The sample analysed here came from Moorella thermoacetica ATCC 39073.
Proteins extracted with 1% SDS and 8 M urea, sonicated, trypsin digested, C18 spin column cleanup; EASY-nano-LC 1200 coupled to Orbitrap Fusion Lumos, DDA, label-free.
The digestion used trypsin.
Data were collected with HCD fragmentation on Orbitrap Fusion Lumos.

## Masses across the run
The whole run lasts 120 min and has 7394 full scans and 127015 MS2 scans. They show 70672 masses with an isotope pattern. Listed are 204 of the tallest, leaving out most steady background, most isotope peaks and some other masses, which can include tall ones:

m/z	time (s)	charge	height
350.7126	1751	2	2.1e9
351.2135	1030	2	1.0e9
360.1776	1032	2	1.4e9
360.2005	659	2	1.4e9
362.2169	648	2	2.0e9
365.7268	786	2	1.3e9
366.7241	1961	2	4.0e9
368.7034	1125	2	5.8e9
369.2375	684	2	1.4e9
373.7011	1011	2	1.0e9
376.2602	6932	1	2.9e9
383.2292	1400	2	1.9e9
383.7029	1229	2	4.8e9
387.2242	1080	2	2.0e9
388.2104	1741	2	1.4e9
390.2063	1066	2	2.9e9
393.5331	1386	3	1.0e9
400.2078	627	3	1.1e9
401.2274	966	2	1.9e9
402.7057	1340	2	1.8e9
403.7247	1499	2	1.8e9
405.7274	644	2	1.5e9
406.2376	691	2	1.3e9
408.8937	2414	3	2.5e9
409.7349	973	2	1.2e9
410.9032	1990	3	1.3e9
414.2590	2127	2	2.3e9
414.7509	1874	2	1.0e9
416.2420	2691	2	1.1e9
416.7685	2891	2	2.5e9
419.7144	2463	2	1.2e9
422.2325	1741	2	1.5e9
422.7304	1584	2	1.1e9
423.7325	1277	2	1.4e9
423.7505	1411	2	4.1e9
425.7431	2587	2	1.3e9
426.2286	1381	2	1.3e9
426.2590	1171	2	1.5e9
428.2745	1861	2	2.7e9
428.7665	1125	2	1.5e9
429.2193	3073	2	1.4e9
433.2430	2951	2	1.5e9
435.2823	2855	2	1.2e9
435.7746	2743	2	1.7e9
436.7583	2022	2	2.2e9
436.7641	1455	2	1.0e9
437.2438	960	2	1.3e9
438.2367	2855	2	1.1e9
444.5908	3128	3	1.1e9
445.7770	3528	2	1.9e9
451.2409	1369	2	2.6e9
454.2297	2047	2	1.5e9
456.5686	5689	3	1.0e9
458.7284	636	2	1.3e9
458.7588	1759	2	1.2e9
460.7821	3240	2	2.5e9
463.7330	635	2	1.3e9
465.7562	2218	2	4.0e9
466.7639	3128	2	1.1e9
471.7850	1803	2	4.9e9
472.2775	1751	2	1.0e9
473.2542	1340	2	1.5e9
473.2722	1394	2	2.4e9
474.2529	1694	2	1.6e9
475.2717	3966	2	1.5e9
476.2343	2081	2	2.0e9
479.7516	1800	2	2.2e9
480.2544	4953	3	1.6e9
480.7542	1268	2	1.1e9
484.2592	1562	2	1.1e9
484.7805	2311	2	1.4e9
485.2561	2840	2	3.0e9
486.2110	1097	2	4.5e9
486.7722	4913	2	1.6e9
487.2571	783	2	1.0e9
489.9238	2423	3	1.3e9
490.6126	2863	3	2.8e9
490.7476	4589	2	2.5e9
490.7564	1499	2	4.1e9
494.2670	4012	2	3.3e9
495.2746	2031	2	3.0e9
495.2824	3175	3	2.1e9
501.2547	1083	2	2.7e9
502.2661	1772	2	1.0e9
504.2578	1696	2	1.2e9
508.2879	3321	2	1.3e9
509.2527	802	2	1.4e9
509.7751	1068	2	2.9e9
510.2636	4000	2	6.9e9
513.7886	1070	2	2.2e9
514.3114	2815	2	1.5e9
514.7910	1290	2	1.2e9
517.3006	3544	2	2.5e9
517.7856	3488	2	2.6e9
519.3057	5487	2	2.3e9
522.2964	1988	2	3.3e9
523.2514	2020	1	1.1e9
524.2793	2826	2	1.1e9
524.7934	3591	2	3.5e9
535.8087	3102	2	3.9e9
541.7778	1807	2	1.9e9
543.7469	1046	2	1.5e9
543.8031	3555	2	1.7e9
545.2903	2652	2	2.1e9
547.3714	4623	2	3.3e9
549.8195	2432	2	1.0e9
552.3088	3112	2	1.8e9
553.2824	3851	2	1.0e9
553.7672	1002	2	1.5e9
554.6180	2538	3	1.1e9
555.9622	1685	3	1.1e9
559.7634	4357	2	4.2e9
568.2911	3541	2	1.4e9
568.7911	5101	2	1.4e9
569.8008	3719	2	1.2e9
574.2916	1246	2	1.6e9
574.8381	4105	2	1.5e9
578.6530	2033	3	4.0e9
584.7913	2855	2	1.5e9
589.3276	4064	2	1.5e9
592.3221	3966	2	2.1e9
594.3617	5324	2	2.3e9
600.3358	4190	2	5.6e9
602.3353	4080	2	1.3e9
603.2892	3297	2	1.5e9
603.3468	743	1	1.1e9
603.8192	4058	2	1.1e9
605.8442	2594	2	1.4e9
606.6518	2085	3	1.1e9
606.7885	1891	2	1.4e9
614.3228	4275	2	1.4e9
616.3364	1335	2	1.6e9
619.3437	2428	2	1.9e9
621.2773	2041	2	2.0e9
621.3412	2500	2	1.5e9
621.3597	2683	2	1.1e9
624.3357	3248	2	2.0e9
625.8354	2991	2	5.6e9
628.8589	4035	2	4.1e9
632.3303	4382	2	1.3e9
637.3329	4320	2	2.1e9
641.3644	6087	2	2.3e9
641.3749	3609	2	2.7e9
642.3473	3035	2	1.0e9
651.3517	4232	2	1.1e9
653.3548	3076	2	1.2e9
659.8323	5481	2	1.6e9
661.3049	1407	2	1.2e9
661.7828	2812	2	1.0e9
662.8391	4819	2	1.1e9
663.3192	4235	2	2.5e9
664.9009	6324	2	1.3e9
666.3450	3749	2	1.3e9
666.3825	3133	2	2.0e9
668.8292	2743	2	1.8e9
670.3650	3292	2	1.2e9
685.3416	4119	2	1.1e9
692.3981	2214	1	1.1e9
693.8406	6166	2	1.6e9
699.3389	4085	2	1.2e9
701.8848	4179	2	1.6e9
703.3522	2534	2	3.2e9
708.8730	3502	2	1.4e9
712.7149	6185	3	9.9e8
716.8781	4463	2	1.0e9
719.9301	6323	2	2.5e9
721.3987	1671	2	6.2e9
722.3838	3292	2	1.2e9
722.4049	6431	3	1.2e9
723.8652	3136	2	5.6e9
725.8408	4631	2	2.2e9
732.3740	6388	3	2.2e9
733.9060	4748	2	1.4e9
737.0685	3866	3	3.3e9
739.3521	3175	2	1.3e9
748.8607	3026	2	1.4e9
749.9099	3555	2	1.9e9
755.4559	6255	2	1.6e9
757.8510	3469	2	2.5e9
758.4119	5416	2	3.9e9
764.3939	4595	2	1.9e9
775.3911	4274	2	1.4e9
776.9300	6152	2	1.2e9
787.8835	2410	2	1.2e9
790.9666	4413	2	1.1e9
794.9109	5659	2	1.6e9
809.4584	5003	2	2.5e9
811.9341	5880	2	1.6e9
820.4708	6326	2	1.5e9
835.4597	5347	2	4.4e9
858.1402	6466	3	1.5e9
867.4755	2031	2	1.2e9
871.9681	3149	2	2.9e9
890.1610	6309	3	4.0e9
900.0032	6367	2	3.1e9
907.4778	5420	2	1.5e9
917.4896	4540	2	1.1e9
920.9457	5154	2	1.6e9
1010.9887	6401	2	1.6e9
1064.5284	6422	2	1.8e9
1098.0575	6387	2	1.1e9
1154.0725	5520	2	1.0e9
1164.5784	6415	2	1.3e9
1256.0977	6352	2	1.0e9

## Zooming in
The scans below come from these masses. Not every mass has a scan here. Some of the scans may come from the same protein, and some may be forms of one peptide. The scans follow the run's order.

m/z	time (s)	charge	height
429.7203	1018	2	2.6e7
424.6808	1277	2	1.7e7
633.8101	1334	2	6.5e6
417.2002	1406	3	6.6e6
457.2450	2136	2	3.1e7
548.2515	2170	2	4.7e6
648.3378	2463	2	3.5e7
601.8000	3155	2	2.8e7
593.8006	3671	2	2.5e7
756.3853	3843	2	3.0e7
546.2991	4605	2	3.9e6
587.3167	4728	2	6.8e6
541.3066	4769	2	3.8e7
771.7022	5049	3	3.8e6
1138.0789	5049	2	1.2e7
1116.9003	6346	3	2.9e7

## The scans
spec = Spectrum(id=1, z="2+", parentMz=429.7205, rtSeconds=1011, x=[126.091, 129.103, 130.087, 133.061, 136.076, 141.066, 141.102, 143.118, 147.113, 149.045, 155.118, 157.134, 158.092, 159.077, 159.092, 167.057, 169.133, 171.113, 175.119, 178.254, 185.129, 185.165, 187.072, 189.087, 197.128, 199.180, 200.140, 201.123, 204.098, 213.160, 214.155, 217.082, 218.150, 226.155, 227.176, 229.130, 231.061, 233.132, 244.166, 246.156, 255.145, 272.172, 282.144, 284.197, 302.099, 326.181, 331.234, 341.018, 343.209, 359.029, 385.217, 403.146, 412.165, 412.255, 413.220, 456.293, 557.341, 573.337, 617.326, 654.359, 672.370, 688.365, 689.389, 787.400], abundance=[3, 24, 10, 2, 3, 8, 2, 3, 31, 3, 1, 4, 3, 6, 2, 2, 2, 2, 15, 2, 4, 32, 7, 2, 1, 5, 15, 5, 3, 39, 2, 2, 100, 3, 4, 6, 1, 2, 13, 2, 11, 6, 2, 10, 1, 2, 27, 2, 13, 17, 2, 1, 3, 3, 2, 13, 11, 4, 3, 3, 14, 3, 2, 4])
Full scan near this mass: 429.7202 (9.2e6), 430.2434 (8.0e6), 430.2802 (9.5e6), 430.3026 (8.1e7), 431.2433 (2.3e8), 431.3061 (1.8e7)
Proposed sequence: ADDTLAPR - high
Source protein: Aldehyde ferredoxin oxidoreductase (Moth_0722, Q2RKJ9)
Fragment matches: 175.119 is y(1); 672.370 is y(6); 456.293 is y(4); 343.209 is y(3); 557.341 is y(5); 255.145 is y(2)-17; 187.072 is b(2); 272.172 is y(2); 159.077 is a(2); 787.400 is y(7); 158.092 is y(1)-17; 654.359 is y(6)-18; 326.181 is y(3)-17; 403.146 is b(4); 302.099 is b(3)

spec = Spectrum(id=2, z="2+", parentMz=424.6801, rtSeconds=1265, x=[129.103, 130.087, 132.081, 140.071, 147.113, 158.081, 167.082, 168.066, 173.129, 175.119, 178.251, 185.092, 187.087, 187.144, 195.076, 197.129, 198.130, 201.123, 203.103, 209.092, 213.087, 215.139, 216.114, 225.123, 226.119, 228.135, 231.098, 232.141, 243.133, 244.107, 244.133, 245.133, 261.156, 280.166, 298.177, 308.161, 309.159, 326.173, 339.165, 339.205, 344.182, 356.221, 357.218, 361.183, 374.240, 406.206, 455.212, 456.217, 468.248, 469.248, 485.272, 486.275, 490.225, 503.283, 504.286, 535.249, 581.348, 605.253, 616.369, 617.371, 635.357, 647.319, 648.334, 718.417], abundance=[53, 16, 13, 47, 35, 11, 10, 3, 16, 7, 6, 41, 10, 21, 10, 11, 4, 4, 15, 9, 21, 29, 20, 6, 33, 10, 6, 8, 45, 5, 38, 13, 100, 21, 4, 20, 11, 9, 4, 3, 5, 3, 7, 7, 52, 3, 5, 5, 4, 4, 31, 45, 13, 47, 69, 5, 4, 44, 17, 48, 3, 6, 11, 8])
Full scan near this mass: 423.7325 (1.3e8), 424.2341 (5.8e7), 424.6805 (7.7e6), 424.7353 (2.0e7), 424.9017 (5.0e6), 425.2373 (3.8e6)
Proposed sequence: GWDEEGR - fairly high
Source protein: Aldehyde ferredoxin oxidoreductase (Moth_0722, Q2RKJ9)
Fragment matches: 605.253 is y(5); 216.114 is a(2); 490.225 is y(4); 232.141 is y(2); 175.119 is y(1); 361.183 is y(3); 244.107 is b(2)
Another precursor seems to contribute: ETLEINK, charge 2, m/z 423.73; its peaks: 147.113 is y(1); 231.098 is b(2); 261.156 is y(2); 344.182 is b(3); 374.240 is y(3); 503.283 is y(4); 616.369 is y(5)

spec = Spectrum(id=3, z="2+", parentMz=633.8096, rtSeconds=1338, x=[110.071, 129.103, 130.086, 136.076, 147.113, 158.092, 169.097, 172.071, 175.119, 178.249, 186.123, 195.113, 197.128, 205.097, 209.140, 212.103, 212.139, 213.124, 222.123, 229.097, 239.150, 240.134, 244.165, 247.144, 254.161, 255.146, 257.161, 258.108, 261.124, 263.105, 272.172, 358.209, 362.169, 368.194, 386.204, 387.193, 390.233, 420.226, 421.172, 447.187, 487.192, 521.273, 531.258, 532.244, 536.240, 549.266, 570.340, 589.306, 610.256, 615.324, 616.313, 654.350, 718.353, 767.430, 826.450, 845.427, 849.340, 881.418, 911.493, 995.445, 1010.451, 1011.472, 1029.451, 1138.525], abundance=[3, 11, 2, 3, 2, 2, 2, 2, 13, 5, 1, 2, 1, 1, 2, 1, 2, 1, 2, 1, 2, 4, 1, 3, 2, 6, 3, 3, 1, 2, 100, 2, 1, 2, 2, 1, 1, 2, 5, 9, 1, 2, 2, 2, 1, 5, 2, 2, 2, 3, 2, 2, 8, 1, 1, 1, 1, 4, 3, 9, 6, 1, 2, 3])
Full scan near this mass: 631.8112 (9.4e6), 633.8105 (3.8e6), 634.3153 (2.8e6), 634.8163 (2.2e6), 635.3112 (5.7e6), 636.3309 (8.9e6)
Proposed sequence: KQEYPAYDPR - high
Source protein: Aldehyde ferredoxin oxidoreductase (Moth_0722, Q2RKJ9)
Fragment matches: 272.172 is y(2); 175.119 is y(1); 995.445 is b(8); 447.187 is int. PAYD; 718.353 is y(6); 255.146 is y(2)-17; 1010.451 is y(8); 549.266 is b(4); 421.172 is int. QEY; 881.418 is y(7); 240.134 is b(2)-17; 1138.525 is y(9); 257.161 is b(2); 136.076 is immonium Y; 258.108 is int. QE; 386.204 is b(3); 239.150 is b(2)-18; 521.273 is a(4); 254.161 is y(2)-18; 532.244 is b(4)-17; 368.194 is b(3)-18; 158.092 is y(1)-17; 169.097 is int. PA; 358.209 is a(3); 531.258 is b(4)-18; 261.124 is int. YP; 387.193 is y(3)

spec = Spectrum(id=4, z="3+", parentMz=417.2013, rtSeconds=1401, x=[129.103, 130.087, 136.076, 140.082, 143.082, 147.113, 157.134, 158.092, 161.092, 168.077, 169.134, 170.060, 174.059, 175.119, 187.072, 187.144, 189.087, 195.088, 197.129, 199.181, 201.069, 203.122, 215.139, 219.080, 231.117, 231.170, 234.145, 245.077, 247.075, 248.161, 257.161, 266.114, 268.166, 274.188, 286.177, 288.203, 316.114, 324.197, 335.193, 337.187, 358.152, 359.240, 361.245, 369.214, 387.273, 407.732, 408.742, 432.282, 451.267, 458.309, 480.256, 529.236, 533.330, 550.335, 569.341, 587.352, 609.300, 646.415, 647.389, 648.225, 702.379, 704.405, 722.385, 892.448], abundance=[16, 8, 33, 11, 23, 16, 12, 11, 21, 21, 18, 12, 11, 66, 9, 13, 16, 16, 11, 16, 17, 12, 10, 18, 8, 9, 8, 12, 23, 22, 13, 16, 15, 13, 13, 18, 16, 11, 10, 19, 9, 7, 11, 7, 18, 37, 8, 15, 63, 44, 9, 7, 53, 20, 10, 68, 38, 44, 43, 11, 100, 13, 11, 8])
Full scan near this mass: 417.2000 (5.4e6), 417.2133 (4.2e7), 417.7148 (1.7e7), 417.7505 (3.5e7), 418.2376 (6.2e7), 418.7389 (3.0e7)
Proposed sequence: YGHPELSMTSK - fairly high
Source protein: Aldehyde ferredoxin oxidoreductase (Moth_0722, Q2RKJ9)
Fragment matches: 136.076 is immonium Y; 129.103 is y(1)-18; 147.113 is y(1); 335.193 is y(3); 358.152 is b(3); 234.145 is y(2); 892.448 is y(8); 130.087 is y(1)-17
Another precursor seems to contribute: MDEAIVR, charge 2, m/z 417.21; its peaks: 175.119 is y(1); 247.075 is b(2); 274.188 is y(2); 387.273 is y(3); 458.309 is y(4); 587.352 is y(5); 702.379 is y(6)

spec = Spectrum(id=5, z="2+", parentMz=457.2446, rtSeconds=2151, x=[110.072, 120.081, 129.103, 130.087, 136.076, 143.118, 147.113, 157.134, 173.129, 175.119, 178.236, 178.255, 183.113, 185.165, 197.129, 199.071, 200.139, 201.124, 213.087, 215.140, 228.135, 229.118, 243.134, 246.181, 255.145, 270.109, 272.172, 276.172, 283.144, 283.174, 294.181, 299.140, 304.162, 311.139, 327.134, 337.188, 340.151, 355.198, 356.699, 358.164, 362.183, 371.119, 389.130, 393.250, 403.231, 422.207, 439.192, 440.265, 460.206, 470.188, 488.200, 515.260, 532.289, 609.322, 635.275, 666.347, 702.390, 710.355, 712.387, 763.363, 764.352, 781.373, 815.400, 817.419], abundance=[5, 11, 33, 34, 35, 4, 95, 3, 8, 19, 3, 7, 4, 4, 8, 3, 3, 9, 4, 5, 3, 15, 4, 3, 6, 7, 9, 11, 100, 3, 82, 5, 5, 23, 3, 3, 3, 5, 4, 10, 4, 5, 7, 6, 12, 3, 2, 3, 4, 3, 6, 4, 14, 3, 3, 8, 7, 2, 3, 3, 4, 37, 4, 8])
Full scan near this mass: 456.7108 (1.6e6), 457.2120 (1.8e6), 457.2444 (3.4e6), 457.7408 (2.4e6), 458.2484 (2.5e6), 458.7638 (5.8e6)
Proposed sequence: unknown

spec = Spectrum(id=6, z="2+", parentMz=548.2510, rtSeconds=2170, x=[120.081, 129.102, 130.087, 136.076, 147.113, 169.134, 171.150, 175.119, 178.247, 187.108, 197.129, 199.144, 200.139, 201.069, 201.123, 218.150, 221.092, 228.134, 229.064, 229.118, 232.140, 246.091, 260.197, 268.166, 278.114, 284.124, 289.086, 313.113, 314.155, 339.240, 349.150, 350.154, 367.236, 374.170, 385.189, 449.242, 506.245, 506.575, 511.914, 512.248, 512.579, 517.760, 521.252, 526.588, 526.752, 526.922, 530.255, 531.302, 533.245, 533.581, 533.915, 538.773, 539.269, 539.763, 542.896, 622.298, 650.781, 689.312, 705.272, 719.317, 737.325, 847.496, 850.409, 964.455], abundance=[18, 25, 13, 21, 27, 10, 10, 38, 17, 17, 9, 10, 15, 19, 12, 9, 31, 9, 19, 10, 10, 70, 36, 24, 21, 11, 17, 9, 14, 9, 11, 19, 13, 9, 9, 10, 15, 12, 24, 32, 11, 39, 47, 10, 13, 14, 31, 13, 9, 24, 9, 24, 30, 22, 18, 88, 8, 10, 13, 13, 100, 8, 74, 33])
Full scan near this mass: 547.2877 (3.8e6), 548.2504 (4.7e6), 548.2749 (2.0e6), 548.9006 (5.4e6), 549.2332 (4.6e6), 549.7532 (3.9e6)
Proposed sequence: MNLDTGTMGR - high
Source protein: Sodium/calcium exchanger membrane region (Moth_0818, Q2RKA4)
Fragment matches: 737.325 is y(7); 622.298 is y(6); 850.409 is y(8); 246.091 is b(2); 521.252 is y(5); 175.119 is y(1); 964.455 is y(9); 229.064 is b(2)-17; 719.317 is y(7)-18; 232.140 is y(2)

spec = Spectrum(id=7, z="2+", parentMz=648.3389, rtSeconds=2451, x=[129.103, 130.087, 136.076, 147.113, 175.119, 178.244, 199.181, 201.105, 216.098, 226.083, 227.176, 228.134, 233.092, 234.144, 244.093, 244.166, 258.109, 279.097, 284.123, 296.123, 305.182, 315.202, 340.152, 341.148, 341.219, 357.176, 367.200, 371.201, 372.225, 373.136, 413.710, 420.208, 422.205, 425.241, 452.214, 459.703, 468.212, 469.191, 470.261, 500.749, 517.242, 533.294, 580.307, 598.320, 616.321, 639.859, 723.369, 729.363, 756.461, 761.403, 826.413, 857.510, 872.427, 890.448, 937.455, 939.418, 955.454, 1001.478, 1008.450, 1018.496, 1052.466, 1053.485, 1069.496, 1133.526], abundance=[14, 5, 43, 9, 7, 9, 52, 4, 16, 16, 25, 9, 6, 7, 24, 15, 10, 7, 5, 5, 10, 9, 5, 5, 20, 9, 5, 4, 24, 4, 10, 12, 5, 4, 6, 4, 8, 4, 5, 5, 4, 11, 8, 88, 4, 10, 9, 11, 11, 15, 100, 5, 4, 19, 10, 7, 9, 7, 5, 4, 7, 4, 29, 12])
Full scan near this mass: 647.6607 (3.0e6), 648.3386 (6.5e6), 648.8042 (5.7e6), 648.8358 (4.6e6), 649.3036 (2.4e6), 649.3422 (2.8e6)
Proposed sequence: LLNEPMPEGPAK - high
Source protein: Aldehyde ferredoxin oxidoreductase (Moth_0722, Q2RKJ9)
Fragment matches: 826.413 is y(8); 598.320 is y(6); 199.181 is a(2); 1069.496 is y(10); 227.176 is b(2); 244.093 is int. NE; 372.225 is y(4); 341.219 is b(3); 216.098 is int. NE-28; 226.083 is int. NE-18; 129.103 is y(1)-18; 729.363 is y(7); 413.710 is y(8)^2+; 357.176 is int. LNE; 955.454 is y(9); 147.113 is y(1); 315.202 is y(3); 228.134 is int. LN; 580.307 is y(6)-18; 1052.466 is y(10)-17; 452.214 is int. PEGPA; 284.123 is int. PEG; 470.261 is b(4); 341.148 is int. NEP; 130.087 is y(1)-17
Another precursor seems to contribute: YNQEIDIDASK, charge 2, m/z 648.31; its peaks: 234.144 is y(2); 305.182 is y(3); 420.208 is y(4); 533.294 is y(5); 761.403 is y(7); 890.448 is y(8)

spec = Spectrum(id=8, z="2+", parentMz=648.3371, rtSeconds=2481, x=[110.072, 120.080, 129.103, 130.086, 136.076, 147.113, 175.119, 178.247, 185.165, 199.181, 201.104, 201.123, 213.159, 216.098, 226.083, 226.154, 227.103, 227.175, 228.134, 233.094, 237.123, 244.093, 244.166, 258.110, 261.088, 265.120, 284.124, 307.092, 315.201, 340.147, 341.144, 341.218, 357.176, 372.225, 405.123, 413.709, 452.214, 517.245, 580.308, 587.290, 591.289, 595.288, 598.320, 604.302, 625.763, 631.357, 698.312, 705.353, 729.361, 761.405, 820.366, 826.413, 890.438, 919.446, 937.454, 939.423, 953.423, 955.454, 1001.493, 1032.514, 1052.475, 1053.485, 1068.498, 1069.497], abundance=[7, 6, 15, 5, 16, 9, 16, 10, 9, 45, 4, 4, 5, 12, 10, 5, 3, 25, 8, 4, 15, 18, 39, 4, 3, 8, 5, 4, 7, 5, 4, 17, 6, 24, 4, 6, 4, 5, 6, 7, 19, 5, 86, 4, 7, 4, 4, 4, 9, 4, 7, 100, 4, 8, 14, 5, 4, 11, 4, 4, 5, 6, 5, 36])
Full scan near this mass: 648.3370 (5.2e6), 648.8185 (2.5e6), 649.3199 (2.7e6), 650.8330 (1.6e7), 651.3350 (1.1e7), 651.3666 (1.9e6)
Same precursor as scan 7. Shared peaks include that scan's y(3), y(4), y(6), y(7), y(8), y(8)^2+, y(9) and y(10).
Proposed sequence: LLNEPMPEGPAK - high
Source protein: Aldehyde ferredoxin oxidoreductase (Moth_0722, Q2RKJ9)
Fragment matches: 826.413 is y(8); 598.320 is y(6); 199.181 is a(2); 1069.497 is y(10); 227.175 is b(2); 372.225 is y(4); 244.093 is int. NE; 341.218 is b(3); 129.103 is y(1)-18; 216.098 is int. NE-28; 955.454 is y(9); 226.083 is int. NE-18; 729.361 is y(7); 147.113 is y(1); 228.134 is int. LN; 315.201 is y(3); 580.308 is y(6)-18; 357.176 is int. LNE; 413.709 is y(8)^2+; 1053.485 is y(10)-17 M+1; 1052.475 is y(10)-17; 284.124 is int. PEG; 130.086 is y(1)-17; 341.144 is int. NEP; 201.123 is y(2)-17; 452.214 is int. PEGPA; 227.103 is int. EP

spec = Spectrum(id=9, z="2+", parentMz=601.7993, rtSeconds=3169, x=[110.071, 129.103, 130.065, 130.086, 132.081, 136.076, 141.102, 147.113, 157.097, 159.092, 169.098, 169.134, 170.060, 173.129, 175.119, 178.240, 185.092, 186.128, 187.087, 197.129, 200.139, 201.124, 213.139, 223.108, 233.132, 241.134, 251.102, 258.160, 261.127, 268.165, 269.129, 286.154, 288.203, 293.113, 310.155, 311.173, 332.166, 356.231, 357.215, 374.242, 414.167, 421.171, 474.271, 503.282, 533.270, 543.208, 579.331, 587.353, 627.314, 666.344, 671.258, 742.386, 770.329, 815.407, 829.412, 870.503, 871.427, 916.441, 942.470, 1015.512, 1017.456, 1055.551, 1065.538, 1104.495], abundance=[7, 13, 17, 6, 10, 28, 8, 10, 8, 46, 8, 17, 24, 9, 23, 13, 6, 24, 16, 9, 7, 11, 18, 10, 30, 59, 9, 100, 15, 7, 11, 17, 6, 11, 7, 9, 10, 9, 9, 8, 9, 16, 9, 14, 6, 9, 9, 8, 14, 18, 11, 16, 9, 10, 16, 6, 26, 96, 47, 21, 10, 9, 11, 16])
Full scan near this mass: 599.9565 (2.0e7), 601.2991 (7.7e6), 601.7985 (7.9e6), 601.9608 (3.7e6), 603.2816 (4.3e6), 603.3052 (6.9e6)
Proposed sequence: M[Oxidation]LAEYYQLR - high
Source protein: Aldehyde ferredoxin oxidoreductase (Moth_0722, Q2RKJ9)
Fragment matches: 942.470 is y(7); 233.132 is a(2); 136.076 is immonium Y; 871.427 is y(6); 175.119 is y(1); 742.386 is y(5); 261.127 is b(2); 332.166 is b(3); 1055.551 is y(8); 579.331 is y(4); 197.129 is b(2)-64; 268.165 is b(3)-64; 288.203 is y(2)

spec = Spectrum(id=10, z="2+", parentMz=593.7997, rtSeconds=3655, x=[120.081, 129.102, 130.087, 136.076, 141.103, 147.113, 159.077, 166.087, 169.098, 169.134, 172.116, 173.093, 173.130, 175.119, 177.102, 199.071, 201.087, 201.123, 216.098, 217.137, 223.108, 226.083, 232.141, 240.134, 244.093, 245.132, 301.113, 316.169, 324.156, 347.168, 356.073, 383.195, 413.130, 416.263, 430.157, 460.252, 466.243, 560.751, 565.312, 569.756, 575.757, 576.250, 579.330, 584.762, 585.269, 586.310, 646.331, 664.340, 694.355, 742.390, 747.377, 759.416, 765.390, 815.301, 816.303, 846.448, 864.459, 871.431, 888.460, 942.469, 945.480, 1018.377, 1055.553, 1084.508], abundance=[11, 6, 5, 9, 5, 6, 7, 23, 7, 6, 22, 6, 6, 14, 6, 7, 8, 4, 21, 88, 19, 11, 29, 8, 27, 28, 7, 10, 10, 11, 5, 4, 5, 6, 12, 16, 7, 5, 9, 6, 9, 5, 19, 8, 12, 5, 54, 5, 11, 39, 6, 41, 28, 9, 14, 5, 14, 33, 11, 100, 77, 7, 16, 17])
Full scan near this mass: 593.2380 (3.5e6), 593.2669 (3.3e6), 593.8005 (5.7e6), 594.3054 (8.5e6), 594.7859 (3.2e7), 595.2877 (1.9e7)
Against scan 9, the neutral mass is about 16.00 Da lighter. Shared peaks include that scan's y(1), y(4), y(5), y(6), y(7) and y(8). Moved by the same mass: scan 9's b(2) to 245.132, b(3) to 316.169.
Proposed sequence: MLAEYYQLR - high
Source protein: Aldehyde ferredoxin oxidoreductase (Moth_0722, Q2RKJ9)
Fragment matches: 942.469 is y(7); 217.137 is a(2); 742.390 is y(5); 871.431 is y(6); 245.132 is b(2); 579.330 is y(4); 1055.553 is y(8); 175.119 is y(1); 316.169 is b(3); 136.076 is immonium Y; 416.263 is y(3)
Another precursor seems to contribute: NEGEIWLDGR, charge 2, m/z 594.79; its peaks: 232.141 is y(2); 244.093 is b(2); 301.113 is b(3); 347.168 is y(3); 430.157 is b(4); 460.252 is y(4); 646.331 is y(5); 759.416 is y(6); 888.460 is y(7); 945.480 is y(8)

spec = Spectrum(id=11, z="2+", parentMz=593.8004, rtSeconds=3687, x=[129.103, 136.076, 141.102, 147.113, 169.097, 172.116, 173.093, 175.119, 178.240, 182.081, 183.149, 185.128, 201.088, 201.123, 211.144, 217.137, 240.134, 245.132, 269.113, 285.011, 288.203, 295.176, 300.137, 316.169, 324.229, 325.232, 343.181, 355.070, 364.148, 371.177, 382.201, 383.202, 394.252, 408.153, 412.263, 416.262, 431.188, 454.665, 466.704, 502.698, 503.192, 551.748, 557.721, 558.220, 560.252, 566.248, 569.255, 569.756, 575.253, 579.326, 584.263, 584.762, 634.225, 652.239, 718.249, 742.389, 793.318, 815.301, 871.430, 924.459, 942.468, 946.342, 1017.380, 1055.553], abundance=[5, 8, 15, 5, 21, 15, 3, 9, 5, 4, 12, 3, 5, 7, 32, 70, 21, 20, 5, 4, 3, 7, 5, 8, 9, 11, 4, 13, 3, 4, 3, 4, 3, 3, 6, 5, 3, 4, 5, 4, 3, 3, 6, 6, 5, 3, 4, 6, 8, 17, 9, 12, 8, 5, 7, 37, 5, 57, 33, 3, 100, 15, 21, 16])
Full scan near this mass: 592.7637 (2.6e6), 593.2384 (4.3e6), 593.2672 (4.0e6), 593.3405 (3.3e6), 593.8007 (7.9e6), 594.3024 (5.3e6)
The same precursor as scan 10. Recurring here: scan 10's b(3), y(1), y(3), y(4), y(5), y(6), y(7) and y(8).
Proposed sequence: MLAEYYQLR - high
Source protein: Aldehyde ferredoxin oxidoreductase (Moth_0722, Q2RKJ9)
Fragment matches: 942.468 is y(7); 217.137 is a(2); 742.389 is y(5); 871.430 is y(6); 245.132 is b(2); 579.326 is y(4); 1055.553 is y(8); 175.119 is y(1); 316.169 is b(3); 136.076 is immonium Y; 416.262 is y(3); 201.088 is int. AE; 185.128 is int. LA; 288.203 is y(2); 173.093 is int. AE-28; 364.148 is int. AEY; 924.459 is y(7)-18

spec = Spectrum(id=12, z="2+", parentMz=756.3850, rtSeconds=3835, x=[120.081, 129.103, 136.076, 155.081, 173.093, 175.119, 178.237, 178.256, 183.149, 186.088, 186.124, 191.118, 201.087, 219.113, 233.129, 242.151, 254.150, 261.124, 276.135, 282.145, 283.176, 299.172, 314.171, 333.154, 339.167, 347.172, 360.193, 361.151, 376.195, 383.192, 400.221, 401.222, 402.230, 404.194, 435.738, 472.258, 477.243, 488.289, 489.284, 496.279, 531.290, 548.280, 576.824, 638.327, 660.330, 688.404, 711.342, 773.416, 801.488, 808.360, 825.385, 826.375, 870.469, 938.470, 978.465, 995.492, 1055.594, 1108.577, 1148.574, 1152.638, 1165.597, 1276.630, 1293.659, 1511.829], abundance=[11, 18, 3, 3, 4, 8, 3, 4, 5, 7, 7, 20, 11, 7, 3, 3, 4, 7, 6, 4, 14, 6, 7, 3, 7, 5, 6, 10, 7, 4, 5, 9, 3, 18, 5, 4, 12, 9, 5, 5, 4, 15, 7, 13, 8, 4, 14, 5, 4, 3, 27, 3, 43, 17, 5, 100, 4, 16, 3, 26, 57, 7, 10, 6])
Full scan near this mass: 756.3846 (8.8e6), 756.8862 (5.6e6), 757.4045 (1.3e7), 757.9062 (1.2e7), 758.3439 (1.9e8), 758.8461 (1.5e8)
Proposed sequence: AFQGIGLNYATSNR - high
Source protein: Aldehyde ferredoxin oxidoreductase (Moth_0722, Q2RKJ9)
Fragment matches: 995.492 is y(9); 1165.597 is y(11); 825.385 is y(7); 191.118 is a(2); 404.194 is b(4); 938.470 is y(8); 1108.577 is y(10); 548.280 is y(5); 711.342 is y(6); 638.327 is y(12)-18^2+; 477.243 is y(4); 120.081 is immonium F; 1293.659 is y(12); 175.119 is y(1); 219.113 is b(2); 186.088 is int. QG; 376.195 is y(3); 1276.630 is y(12)-17; 276.135 is int. FQ; 299.172 is int. QGI; 347.172 is b(3); 978.465 is y(9)-17; 173.093 is int. AT; 333.154 is int. FQG; 1148.574 is y(11)-17; 136.076 is immonium Y; 155.081 is int. AT-18; 808.360 is y(7)-17

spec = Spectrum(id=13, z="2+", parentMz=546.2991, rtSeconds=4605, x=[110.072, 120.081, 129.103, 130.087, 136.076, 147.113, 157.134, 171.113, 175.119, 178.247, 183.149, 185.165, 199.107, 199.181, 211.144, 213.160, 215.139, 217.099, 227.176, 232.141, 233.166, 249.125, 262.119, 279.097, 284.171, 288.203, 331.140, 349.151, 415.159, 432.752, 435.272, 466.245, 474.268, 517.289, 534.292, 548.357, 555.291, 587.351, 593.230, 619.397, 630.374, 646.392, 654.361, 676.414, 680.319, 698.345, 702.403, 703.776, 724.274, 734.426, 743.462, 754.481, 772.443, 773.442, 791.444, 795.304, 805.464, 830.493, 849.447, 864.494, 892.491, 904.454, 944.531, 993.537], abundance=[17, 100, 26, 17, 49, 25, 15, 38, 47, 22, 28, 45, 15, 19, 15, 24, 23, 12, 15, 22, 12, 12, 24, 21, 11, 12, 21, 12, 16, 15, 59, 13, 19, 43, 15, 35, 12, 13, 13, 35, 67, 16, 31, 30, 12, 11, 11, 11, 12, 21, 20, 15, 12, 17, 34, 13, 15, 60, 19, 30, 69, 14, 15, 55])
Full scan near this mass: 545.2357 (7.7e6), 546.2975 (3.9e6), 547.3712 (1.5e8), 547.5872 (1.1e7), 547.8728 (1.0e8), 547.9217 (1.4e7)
Proposed sequence: FNSIIWVGR - fairly high
Source protein: Sodium/calcium exchanger membrane region (Moth_0818, Q2RKA4)
Fragment matches: 120.081 is immonium F; 630.374 is y(5); 830.493 is y(7); 175.119 is y(1); 517.289 is y(4); 262.119 is b(2); 232.141 is y(2); 331.140 is b(3)-18; 743.462 is y(6); 944.531 is y(8); 349.151 is b(3)

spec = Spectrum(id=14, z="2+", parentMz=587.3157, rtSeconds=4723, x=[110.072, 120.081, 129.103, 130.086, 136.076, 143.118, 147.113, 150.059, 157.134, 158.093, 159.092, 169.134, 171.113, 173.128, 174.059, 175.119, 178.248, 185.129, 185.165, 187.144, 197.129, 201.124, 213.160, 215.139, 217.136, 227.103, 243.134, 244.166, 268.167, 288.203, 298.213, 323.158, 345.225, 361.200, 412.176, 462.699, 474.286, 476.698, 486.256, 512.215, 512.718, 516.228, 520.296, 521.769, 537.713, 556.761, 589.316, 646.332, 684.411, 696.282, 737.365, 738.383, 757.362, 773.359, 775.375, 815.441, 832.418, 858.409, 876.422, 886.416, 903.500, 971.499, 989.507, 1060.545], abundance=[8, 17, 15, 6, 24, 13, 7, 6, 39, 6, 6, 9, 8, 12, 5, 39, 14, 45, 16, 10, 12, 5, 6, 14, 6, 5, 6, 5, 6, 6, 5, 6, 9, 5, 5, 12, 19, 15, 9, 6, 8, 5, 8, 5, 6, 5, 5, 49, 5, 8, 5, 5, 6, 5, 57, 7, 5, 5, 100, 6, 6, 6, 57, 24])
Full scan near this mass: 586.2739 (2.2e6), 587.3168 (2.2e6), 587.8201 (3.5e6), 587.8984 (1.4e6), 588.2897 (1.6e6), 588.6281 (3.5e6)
Proposed sequence: LALTEGDLWR - high
Source protein: Cl-channel, voltage gated (Moth_1588, Q2RI45)
Fragment matches: 876.422 is y(7); 775.375 is y(6); 989.507 is y(8); 646.332 is y(5); 185.129 is b(2); 175.119 is y(1); 157.134 is a(2); 1060.545 is y(9); 474.286 is y(3); 215.139 is int. LT; 197.129 is int. LT-18; 187.144 is int. LT-28; 486.256 is y(8)-18^2+; 757.362 is y(6)-18; 971.499 is y(8)-18; 159.092 is immonium W; 158.093 is y(1)-17; 361.200 is y(2); 298.213 is b(3); 521.769 is y(9)-18^2+; 589.316 is y(4); 858.409 is y(7)-18

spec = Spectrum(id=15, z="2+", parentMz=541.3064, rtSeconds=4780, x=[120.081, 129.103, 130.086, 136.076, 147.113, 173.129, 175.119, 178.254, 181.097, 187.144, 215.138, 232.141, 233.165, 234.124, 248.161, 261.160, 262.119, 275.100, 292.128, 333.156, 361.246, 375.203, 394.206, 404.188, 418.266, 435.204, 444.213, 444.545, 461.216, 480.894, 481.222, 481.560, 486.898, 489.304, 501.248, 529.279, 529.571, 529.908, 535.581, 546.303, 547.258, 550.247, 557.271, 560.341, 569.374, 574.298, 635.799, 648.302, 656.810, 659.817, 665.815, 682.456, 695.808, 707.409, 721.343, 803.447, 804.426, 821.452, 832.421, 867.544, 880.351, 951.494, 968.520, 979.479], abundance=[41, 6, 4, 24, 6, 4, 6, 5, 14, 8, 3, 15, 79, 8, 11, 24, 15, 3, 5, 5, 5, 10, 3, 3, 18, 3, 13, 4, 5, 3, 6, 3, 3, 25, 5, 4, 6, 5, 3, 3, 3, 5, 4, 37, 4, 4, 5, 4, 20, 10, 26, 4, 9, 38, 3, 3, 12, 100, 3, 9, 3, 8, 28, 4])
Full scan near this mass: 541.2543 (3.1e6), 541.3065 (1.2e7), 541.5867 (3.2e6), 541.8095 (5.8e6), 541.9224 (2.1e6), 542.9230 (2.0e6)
Proposed sequence: LFNFAAGLTK - high
Source protein: Aldehyde ferredoxin oxidoreductase (Moth_0722, Q2RKJ9)
Fragment matches: 821.452 is y(8); 233.165 is a(2); 120.081 is immonium F; 707.409 is y(7); 560.341 is y(6); 968.520 is y(9); 489.304 is y(5); 261.160 is b(2); 418.266 is y(4); 262.119 is int. FN; 804.426 is y(8)-17; 248.161 is y(2); 375.203 is b(3); 234.124 is int. FN-28; 187.144 is int. LT-28; 951.494 is y(9)-17; 147.113 is y(1); 129.103 is y(1)-18; 361.246 is y(3); 333.156 is int. NFA; 130.086 is y(1)-17; 803.447 is y(8)-18; 215.138 is int. LT

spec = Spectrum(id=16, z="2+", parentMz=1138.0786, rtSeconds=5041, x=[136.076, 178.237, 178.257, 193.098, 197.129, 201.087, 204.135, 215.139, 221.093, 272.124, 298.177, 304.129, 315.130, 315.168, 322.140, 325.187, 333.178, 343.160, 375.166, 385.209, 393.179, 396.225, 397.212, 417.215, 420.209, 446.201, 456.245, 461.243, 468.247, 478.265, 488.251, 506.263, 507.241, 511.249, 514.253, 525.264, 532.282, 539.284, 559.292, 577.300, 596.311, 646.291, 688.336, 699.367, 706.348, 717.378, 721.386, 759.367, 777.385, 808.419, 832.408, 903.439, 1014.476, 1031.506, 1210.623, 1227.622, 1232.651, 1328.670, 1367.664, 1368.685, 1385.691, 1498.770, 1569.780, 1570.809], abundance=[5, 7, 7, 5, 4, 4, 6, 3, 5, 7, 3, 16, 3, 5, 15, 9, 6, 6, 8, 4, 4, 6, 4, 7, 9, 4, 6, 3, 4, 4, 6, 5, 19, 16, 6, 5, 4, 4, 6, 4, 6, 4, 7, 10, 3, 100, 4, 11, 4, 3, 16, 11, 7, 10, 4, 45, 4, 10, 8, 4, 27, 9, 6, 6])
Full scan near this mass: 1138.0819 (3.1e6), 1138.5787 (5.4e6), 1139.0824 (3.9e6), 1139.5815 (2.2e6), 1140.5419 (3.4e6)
Proposed sequence: GYTIAAEALGTPVQADPLSSEGK - high
Source protein: Aldehyde ferredoxin oxidoreductase (Moth_0722, Q2RKJ9)
Fragment matches: 717.378 is y(7); 1227.622 is y(12); 1385.691 is y(14); 507.241 is y(5); 832.408 is y(8); 511.249 is int. PVQAD; 304.129 is b(3)-18; 322.140 is b(3); 759.367 is b(8)-18; 903.439 is y(9); 1031.506 is y(10); 1328.670 is y(13); 699.367 is y(7)-18; 420.209 is y(4); 1498.770 is y(15); 325.187 is int. PVQ; 417.215 is b(4)-18; 688.336 is b(7)-18; 1014.476 is y(10)-17; 272.124 is int. AAE; 488.251 is b(5)-18; 343.160 is int. AAEA; 204.135 is y(2); 559.292 is b(6)-18; 396.225 is int. PVQA; 333.178 is y(3); 514.253 is int. PLSSE; 136.076 is immonium Y; 506.263 is b(5); 221.093 is b(2); 315.168 is y(3)-18; 193.098 is a(2); 577.300 is b(6); 777.385 is b(8); 385.209 is int. IAAE; 201.087 is int. AE; 397.212 is int. ADPL; 478.265 is a(5); 197.129 is int. PV; 706.348 is b(7); 298.177 is int. TPV; 315.130 is int. QAD; 215.139 is int. TI

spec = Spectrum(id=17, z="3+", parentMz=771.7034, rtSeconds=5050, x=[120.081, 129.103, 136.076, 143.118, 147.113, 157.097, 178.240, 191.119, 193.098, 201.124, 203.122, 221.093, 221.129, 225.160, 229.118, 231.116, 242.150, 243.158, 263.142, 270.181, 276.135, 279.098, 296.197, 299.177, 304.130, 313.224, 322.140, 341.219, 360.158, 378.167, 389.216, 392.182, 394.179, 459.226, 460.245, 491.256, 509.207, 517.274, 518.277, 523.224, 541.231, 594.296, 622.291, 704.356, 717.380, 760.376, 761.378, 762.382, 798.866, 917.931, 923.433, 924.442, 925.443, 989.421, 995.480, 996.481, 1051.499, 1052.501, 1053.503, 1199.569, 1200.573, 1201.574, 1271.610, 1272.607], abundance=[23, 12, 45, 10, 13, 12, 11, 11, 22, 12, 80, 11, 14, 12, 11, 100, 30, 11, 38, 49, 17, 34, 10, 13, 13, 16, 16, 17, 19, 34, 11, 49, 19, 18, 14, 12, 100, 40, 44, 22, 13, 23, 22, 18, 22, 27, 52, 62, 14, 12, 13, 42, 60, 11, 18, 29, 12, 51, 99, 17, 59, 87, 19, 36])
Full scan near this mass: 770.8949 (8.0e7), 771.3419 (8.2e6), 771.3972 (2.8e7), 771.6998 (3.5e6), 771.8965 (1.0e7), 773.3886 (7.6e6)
Proposed sequence: unassigned

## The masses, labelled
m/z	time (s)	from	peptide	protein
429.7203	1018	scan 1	ADDTLAPR	Aldehyde ferredoxin oxidoreductase (Q2RKJ9)
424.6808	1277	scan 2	GWDEEGR	Aldehyde ferredoxin oxidoreductase (Q2RKJ9)
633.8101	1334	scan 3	KQEYPAYDPR	Aldehyde ferredoxin oxidoreductase (Q2RKJ9)
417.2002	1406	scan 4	YGHPELSMTSK	Aldehyde ferredoxin oxidoreductase (Q2RKJ9)
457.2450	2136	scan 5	unlabelled	-
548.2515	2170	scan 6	MNLDTGTMGR	Sodium/calcium exchanger membrane region (Q2RKA4)
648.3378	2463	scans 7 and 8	LLNEPMPEGPAK	Aldehyde ferredoxin oxidoreductase (Q2RKJ9)
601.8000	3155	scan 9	M[Oxidation]LAEYYQLR	Aldehyde ferredoxin oxidoreductase (Q2RKJ9)
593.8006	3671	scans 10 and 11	MLAEYYQLR	Aldehyde ferredoxin oxidoreductase (Q2RKJ9)
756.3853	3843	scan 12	AFQGIGLNYATSNR	Aldehyde ferredoxin oxidoreductase (Q2RKJ9)
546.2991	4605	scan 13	FNSIIWVGR	Sodium/calcium exchanger membrane region (Q2RKA4)
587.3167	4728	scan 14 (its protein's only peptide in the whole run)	LALTEGDLWR	Cl-channel, voltage gated (Q2RI45) (rests on one peptide)
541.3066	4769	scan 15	LFNFAAGLTK	Aldehyde ferredoxin oxidoreductase (Q2RKJ9)
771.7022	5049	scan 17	unlabelled	-
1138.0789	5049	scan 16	GYTIAAEALGTPVQADPLSSEGK	Aldehyde ferredoxin oxidoreductase (Q2RKJ9)
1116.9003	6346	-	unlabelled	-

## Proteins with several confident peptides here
- Scans 1, 2, 3, 4, 7, 8, 9, 10, 11, 12, 15 and 16: 9 peptides of Aldehyde ferredoxin oxidoreductase (Moth_0722, Q2RKJ9). These scans cover residues 410-444, 451-473, 535-564 and 573-588 of its 599 residues.
- Scans 6 and 13: 2 peptides of Sodium/calcium exchanger membrane region (Moth_0818, Q2RKA4). These scans cover residues 108-117 and 240-248 of its 334 residues.